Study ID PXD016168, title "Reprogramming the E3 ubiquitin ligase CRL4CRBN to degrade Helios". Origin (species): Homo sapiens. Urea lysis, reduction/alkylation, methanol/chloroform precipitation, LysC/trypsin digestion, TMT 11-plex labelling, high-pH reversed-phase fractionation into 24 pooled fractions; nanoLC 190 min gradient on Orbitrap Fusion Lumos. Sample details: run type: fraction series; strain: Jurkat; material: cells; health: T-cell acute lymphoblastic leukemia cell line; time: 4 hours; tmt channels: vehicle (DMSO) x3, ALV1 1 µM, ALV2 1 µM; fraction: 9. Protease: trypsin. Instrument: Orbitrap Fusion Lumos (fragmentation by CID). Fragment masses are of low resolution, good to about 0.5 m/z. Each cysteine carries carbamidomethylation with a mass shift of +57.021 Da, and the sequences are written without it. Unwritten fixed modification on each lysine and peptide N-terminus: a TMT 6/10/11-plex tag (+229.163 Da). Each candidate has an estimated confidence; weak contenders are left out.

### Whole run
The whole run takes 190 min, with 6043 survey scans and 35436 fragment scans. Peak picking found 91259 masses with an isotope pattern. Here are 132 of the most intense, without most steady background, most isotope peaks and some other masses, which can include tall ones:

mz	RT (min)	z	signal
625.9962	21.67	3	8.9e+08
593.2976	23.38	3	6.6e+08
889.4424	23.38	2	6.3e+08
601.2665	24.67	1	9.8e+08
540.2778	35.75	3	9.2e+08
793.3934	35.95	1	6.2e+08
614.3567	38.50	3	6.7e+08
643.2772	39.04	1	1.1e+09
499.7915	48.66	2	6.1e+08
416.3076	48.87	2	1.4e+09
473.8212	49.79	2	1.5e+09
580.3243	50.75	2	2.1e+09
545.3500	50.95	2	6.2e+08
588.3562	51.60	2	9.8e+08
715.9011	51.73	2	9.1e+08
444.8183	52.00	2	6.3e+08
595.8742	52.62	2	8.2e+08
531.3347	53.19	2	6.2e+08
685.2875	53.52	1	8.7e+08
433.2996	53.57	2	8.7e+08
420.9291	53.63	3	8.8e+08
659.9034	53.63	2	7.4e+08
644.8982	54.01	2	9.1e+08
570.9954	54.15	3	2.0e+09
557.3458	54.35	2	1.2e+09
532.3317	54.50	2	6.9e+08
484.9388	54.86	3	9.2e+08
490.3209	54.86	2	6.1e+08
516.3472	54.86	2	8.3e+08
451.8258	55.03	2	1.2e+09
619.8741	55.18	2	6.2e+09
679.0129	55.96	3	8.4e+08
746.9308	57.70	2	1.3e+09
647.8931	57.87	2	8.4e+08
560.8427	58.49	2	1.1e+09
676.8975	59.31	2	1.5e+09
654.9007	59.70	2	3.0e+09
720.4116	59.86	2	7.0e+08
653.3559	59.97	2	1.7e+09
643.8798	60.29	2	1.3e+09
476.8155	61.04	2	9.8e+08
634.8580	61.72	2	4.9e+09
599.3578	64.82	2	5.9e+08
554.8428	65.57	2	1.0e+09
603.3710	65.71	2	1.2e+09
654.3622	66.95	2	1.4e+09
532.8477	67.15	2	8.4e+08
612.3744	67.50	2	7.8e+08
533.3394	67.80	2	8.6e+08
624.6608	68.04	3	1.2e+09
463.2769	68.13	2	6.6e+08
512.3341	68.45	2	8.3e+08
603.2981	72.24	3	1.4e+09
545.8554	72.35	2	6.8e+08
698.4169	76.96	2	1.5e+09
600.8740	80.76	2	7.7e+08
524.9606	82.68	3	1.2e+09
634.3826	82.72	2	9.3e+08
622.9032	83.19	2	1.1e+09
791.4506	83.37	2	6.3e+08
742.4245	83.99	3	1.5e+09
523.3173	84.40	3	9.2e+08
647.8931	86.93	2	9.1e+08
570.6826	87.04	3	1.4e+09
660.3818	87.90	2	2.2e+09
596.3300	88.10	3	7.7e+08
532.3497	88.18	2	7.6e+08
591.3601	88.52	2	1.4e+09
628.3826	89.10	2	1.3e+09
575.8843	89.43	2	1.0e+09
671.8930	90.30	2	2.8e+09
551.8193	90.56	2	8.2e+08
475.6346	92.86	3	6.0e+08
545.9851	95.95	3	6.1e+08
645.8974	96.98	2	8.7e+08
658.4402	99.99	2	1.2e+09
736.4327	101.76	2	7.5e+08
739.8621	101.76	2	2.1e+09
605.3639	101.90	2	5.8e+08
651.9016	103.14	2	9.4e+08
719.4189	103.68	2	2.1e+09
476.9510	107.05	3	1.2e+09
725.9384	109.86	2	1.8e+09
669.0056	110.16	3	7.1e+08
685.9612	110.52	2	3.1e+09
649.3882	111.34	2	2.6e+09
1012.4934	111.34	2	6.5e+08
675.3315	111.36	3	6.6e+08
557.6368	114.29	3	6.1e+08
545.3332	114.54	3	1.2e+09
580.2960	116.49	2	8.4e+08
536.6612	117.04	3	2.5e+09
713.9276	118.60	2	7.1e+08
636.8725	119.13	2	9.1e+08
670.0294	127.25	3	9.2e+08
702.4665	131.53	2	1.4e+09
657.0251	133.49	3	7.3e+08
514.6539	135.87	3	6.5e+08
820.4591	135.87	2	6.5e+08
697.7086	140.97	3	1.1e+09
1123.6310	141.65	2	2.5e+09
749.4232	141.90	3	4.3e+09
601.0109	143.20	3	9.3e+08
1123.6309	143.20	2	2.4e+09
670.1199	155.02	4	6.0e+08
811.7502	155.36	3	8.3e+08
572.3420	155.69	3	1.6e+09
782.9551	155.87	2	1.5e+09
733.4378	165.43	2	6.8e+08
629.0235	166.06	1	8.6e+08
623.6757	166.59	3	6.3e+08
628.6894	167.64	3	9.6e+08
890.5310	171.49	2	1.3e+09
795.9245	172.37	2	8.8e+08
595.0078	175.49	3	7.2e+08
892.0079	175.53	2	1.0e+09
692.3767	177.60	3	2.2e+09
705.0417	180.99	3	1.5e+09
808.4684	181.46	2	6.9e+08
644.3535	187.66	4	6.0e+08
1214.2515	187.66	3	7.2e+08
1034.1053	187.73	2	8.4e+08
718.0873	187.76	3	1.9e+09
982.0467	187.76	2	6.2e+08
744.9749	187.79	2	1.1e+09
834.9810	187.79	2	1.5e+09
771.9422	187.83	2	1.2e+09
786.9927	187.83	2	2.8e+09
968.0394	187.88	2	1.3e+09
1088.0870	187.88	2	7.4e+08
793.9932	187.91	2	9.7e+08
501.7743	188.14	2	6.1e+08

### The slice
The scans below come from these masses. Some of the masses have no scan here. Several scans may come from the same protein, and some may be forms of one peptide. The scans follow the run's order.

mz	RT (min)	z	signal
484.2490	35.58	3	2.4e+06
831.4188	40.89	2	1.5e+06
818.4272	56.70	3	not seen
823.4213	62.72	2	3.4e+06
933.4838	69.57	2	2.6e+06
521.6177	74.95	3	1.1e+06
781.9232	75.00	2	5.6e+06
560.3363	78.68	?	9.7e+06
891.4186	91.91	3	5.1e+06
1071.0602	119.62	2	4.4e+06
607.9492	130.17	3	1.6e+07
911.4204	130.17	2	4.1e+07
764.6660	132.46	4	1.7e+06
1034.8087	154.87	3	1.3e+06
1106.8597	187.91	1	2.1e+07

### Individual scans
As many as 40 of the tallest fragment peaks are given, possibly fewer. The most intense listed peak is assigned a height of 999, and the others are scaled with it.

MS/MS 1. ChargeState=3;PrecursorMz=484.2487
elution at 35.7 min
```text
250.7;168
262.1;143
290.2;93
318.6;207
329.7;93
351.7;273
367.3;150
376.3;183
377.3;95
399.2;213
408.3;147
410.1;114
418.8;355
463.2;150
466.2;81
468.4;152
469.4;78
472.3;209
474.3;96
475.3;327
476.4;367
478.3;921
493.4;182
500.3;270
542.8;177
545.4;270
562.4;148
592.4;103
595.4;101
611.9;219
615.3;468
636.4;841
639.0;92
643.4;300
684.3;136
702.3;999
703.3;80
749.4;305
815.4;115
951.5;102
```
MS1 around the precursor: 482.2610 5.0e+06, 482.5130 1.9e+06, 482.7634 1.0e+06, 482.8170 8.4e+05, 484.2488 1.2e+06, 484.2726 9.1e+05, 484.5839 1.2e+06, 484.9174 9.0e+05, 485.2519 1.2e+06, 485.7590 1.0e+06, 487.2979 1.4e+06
Peak labels: y2 +SR 262.1 | y3 +H 399.2 | y4 +T 500.3 | y4++ 250.7 | y5 +D 615.3 | y6 +S 702.3 | y6++ 351.7 | y7 +I 815.4 | y7++ 408.3 | b3 +FVC 636.4 | b4 +I 749.4 | b5++ +S 418.8 | b6 +D 951.5 | b8++ +TH 595.4 | b9++ +S 639.0 | y6-H2O 684.3 | b6++ or b2 476.4 | precursor-H2O+++ 478.3 | y6 iso1 703.3
Leading candidate: FVCISDTHSR, probability 0.99
From: Metallophosphoesterase MPPED2 (MPPED2, Q15777)

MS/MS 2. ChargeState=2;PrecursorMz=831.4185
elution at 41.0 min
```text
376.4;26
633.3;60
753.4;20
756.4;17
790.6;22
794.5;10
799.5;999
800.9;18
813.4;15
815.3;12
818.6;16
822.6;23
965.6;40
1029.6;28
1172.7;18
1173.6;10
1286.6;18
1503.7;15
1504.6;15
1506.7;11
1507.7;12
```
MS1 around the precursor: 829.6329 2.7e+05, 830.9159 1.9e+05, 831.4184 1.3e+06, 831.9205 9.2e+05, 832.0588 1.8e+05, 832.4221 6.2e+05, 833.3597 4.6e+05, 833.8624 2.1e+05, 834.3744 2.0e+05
Peak labels: y1 +K 376.4 | y6 1029.6 | b3 +CQD 633.3 | b8 1286.6 | precursor-H2O++ 822.6
Leading candidate: CQDM[+15.9949]EYTIK, probability 0.90
From: Angiomotin-like protein 1 (AMOTL1, Q8IY63)

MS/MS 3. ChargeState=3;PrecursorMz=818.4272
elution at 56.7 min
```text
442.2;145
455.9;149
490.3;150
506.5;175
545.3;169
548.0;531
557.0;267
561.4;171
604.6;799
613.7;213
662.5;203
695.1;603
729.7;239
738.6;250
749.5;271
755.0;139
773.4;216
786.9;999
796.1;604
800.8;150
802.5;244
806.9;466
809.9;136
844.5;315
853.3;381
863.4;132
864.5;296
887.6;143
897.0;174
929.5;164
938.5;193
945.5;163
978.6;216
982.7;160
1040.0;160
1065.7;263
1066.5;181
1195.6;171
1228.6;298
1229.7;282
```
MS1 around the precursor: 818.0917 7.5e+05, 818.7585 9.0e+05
Peak labels: y2 +NK 490.3 | y3 +A 561.4 | y4 +T 662.5 | y5 +S 749.5 | y6 +N 863.4 | y7 +N[+0.9840] 978.6 | y8 +S 1065.7 | y9 +Y 1228.6 | b3 +SLD 545.3 | b5 +VE 773.4 | b6++ +H 455.9 | b7++ +T 506.5 | b8++ +T 557.0 | b9++ +L 613.7 | b10++ +Y 695.1 | b11++ +S 738.6 | b12++ +N[+0.9840] 796.1 | b13++ +N 853.3 | b16++ +STA 982.7 | b17++ +N 1040.0 | b11-H2O++ 729.7 | b12-H2O++ 786.9 | b14-H2O++ 887.6 | y8 iso1 1066.5 | y9 iso1 1229.7
Leading candidate: SLDVEHTTLYSN[+0.9840]NSTANK, probability 0.75 or SLDVEHTTLYSNN[+0.9840]STANK, probability 0.25
Same sequence; the site is what is uncertain.
From: KAT8 regulatory NSL complex subunit 1 (KANSL1, Q7Z3B3)

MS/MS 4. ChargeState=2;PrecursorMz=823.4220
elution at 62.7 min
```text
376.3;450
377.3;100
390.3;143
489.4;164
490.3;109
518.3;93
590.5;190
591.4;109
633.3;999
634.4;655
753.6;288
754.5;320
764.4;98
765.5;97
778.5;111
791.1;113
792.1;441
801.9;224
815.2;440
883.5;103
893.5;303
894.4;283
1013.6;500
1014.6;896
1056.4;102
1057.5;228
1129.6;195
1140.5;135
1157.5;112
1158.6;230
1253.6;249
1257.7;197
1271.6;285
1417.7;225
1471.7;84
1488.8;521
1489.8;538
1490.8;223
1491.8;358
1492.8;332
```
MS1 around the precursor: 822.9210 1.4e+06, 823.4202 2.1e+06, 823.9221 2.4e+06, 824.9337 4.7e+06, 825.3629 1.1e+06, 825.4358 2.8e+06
Against scan 2, this peptide measures about 15.99 Da lighter. The peaks in common include scan 2's b3 and y1. Moved by the same mass: scan 2's y6 to 1013.6.
Peak labels: y1 +K 376.3 | y2 +I 489.4 | y3 +T 590.5 | y4 +Y 753.6 | y6 +ME 1013.6 | b1 +C 390.3 | b2 +Q 518.3 | b3 +D 633.3 | b4 +M 764.4 | b5 +E 893.5 | b6 +Y 1056.4 | b7 +T 1157.5 | b7-NH3 1140.5 | b8-NH3 1253.6 | y1 iso1 377.3
Leading candidate: CQDMEYTIK, probability 0.99
From: Angiomotin-like protein 1 (AMOTL1, Q8IY63)

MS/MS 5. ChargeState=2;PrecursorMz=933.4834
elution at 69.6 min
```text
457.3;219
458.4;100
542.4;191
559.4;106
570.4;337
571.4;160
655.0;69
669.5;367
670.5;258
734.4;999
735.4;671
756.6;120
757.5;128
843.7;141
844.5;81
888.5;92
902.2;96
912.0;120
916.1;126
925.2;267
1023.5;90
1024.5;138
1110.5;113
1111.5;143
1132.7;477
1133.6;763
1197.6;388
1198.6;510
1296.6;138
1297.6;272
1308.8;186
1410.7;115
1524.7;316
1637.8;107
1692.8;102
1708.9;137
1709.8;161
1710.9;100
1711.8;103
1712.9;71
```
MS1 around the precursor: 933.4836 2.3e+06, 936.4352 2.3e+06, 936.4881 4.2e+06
Peak labels: y7 734.4 | y10 +SSD 1023.5 | y11 +S 1110.5 | y12 +S 1197.6 | y13 +V 1296.6 | b2 +LN 457.3 | b3 +L 570.4 | b4 +V 669.5 | b5 +S 756.6 | b6 +S 843.7 | b9 +SSD 1132.7 | y5-NH3 559.4 | a3 542.4 | b3 iso1 571.4 | b6 iso1 844.5
Leading candidate: LNLVSSSSDGTCVAAR, probability 0.90
From: KAT8 regulatory NSL complex subunit 1 (KANSL1, Q7Z3B3)

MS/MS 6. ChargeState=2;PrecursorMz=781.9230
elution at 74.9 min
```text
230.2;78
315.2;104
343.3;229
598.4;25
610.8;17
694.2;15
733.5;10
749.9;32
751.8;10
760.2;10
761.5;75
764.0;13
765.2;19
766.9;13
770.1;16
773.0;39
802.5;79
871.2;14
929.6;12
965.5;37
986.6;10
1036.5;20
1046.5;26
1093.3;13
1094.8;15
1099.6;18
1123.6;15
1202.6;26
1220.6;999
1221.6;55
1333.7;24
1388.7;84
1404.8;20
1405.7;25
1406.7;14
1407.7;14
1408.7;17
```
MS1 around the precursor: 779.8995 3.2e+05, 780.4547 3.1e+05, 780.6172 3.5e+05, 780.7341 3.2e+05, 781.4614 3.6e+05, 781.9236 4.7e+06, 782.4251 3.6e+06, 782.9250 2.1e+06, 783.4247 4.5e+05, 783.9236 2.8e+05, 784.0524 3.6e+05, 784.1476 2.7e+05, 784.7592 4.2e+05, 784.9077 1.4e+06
Peak labels: y8 802.5 | y9 +Y 965.5 | y12 +PSA 1220.6 | b1 +I 343.3 | b4 +PSA 598.4 | b5 +Y 761.5 | b7 +PA 929.6 | b8 +G 986.6 | b12 1388.7 | y12-H2O 1202.6 | a1 315.2 | precursor-H2O++ 773.0 | y12 iso1 1221.6
Leading candidate: IPSAYPAGLSSDR, probability 0.99
From: Guanine nucleotide exchange protein SMCR8 (SMCR8, Q8TEV9)

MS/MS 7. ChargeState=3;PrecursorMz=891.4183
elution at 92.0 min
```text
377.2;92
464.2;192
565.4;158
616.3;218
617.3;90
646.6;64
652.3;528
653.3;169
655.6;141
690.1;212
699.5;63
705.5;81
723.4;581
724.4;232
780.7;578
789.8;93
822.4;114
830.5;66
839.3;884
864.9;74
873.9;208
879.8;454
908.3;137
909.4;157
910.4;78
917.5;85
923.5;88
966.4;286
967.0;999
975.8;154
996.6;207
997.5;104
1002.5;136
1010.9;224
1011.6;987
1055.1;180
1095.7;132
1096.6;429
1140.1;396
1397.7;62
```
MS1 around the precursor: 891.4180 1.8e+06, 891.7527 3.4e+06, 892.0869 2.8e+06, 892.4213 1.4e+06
Peak labels: y3 +SDR 377.2 | y4 +S 464.2 | y5 +T 565.4 | y6 +S 652.3 | y7 +A 723.4 | y8 +V 822.4 | y9 +S 909.4 | y10 +S 996.6 | y11 +V 1095.7 | b4 646.6 | b6 +NY 923.5 | b12++ 789.8 | b13++ +V 839.3 | b16++ +SSV 975.8 | b17++ +A 1010.9 | y7-H2O 705.5 | b11-NH3 1397.7 | b12-H2O++ 780.7 | b16-H2O++ 966.4 | y6 iso1 653.3 | y7 iso1 724.4 | y9 iso1 910.4 | y10 iso1 997.5
Leading candidate: TSLDNYSDTTSYVSSVASTSSDR, probability 0.99
From: Guanine nucleotide exchange protein SMCR8 (SMCR8, Q8TEV9)

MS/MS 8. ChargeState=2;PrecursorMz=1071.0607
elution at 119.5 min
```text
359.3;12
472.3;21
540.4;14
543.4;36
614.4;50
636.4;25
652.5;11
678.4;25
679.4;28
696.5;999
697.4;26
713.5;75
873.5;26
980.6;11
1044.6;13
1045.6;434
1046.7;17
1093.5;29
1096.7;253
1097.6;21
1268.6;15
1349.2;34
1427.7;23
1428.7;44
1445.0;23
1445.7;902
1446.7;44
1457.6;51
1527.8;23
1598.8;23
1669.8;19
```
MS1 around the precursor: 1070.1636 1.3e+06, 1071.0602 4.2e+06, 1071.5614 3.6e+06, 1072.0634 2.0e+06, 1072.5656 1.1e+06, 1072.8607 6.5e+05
Peak labels: y6 696.5 | y10 1096.7 | y13 +CGD 1428.7 | y14 +V 1527.8 | y15 +A 1598.8 | b1 +E 359.3 | b2 +L 472.3 | b3 +A 543.4 | b4 +A 614.4 | b5 +V 713.5 | b6 +C 873.5 | b8 +GD 1045.6 | b12 1445.7 | y6-H2O 678.4 | y6-NH3 679.4 | b12-H2O 1427.7 | y6 iso1 697.4 | b8 iso1 1046.7 | y10 iso1 1097.6 | b12 iso1 1446.7
Leading candidate: ELAAVCGDPSTDPPLLTR, probability 0.90
From: 5-taurinomethyluridine-[tRNA] synthase subunit GTPB3, mitochondrial (GTPBP3, Q969Y2)

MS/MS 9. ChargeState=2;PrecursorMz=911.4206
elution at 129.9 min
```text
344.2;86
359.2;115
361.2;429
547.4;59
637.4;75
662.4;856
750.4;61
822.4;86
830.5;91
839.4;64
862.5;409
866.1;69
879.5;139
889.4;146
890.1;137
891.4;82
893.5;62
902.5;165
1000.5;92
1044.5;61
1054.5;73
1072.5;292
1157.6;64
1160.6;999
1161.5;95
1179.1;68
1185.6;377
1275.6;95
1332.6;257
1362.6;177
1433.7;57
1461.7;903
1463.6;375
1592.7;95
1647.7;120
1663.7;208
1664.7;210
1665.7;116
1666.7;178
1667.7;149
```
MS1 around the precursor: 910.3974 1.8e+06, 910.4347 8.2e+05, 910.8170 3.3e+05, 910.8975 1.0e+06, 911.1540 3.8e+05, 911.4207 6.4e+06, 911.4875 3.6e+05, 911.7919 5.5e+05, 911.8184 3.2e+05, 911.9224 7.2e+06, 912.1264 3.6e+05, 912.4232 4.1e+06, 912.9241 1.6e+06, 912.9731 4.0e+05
Peak labels: y2 +WR 361.2 | y4 +FE 637.4 | y5 +L 750.4 | y7 +SY 1000.5 | y8 +C 1160.6 | y9 +D 1275.6 | y10 +S 1362.6 | y11 +T 1463.6 | b1 +E 359.2 | b3 +TS 547.4 | b4 +D 662.4 | b5 +C 822.4 | b7 +SY 1072.5 | b8 +L 1185.6 | b9 +F 1332.6 | b10 +E 1461.7 | b11 +W 1647.7 | y2-NH3 344.2 | b6-H2O 891.4 | b7-H2O 1054.5 | a7 1044.5 | a8 1157.6 | a10 1433.7 | precursor-H2O++ 902.5 | y8 iso1 1161.5
Leading candidate: ETSDCSYLFEWR, probability 0.99
From: Cation-independent mannose-6-phosphate receptor (IGF2R, P11717)

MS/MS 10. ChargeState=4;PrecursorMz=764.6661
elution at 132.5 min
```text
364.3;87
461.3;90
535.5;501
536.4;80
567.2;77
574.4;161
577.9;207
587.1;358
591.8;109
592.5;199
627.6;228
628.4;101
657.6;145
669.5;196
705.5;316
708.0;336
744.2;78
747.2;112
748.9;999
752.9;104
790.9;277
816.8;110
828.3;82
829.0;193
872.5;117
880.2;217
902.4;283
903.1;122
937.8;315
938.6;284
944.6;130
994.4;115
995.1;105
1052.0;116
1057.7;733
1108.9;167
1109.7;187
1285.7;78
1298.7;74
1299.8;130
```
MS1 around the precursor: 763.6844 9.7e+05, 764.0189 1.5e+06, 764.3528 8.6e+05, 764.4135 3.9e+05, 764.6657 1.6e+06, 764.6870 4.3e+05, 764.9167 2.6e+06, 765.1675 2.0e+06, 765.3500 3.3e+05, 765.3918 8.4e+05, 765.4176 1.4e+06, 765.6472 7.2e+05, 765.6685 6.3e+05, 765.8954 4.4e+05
Peak labels: y5 461.3 | y6 +L 574.4 | y13 1298.7 | y14++ +K 829.0 | y15++ +F 902.4 | y16++ +A 937.8 | y17++ +I 994.4 | y18++ +D 1052.0 | y19++ +N 1108.9 | b3 +AEH 567.2 | b4++ +C 364.3 | b7++ +IND 535.5 | b8++ +I 591.8 | b9++ +A 627.6 | b16+++ 752.9 | y7-H2O 669.5
Leading candidate: AEHCINDIAFKPDGTQLILAAGSR, probability 0.99
From: Intraflagellar transport protein 122 homolog (IFT122, Q9HBG6)

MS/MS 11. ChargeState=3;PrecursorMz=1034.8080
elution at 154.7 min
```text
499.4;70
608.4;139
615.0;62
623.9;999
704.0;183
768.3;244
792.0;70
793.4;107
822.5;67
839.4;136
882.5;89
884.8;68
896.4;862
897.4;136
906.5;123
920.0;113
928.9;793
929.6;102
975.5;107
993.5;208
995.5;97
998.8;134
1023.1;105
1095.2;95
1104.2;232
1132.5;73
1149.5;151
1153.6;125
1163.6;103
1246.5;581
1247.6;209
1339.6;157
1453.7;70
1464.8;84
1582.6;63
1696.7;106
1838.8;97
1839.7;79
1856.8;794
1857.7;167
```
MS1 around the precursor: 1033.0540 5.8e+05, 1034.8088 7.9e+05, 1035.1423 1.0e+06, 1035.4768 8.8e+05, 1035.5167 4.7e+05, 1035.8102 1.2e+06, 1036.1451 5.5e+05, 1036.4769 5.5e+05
Peak labels: y5 608.4 | y6 +C 768.3 | y7 +A 839.4 | y8 +G 896.4 | y9 +V 995.5 | y11 +PG 1149.5 | y12 +P 1246.5 | y12++ 623.9 | y13++ +C 704.0 | y16++ +NEN 882.5 | b3 +GLV 499.4 | b5 +YM 793.4 | b7 +SI 993.5 | b8 +C 1153.6 | b10 +GE 1339.6 | b11 +N 1453.7 | b12 +E 1582.6 | b12++ 792.0 | b13 +N 1696.7 | b14 +C 1856.8 | b14++ 928.9 | b18++ 1104.2 | b25++ 1464.8 | y7-NH3 822.5 | b14-H2O 1838.8 | b14-H2O++ 920.0 | b18-H2O++ 1095.2 | y18++ or b7-H2O 975.5 | y8 iso1 897.4 | y12 iso1 1247.6 | b14 iso1 1857.7
Leading candidate: GLVYMSICGENENCPPGVGACFGQTR, probability 0.99
From: Cation-independent mannose-6-phosphate receptor (IGF2R, P11717)

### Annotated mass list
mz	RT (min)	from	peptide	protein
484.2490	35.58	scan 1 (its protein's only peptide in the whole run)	FVCISDTHSR	MPPED2 (rests on one peptide)
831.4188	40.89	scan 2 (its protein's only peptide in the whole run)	CQDM[+15.9949]EYTIK	AMOTL1 (rests on one peptide)
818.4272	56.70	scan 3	SLDVEHTTLYSN[+0.9840]NSTANK (site uncertain)	KANSL1
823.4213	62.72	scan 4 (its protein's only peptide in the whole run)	CQDMEYTIK	AMOTL1 (rests on one peptide)
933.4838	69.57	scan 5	LNLVSSSSDGTCVAAR	KANSL1
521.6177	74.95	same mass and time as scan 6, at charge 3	IPSAYPAGLSSDR	SMCR8
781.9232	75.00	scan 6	IPSAYPAGLSSDR	SMCR8
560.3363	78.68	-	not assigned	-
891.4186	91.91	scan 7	TSLDNYSDTTSYVSSVASTSSDR	SMCR8
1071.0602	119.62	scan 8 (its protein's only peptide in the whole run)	ELAAVCGDPSTDPPLLTR	GTPBP3 (rests on one peptide)
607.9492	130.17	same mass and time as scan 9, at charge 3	ETSDCSYLFEWR	IGF2R
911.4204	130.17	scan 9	ETSDCSYLFEWR	IGF2R
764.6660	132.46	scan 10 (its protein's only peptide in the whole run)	AEHCINDIAFKPDGTQLILAAGSR	IFT122 (rests on one peptide)
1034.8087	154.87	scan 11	GLVYMSICGENENCPPGVGACFGQTR	IGF2R
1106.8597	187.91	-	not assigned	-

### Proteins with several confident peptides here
- Scans 3 and 5: 2 peptides of KAT8 regulatory NSL complex subunit 1 (KANSL1, Q7Z3B3). These scans cover residues 214-231 and 577-592 of its 1105 residues.
- Scans 6 and 7: 2 peptides of Guanine nucleotide exchange protein SMCR8 (SMCR8, Q8TEV9). These scans cover residues 666-701 of its 937 residues.
- Scans 9 and 11: 2 peptides of Cation-independent mannose-6-phosphate receptor (IGF2R, P11717). These scans cover residues 1345-1356 and 1546-1571 of its 2491 residues.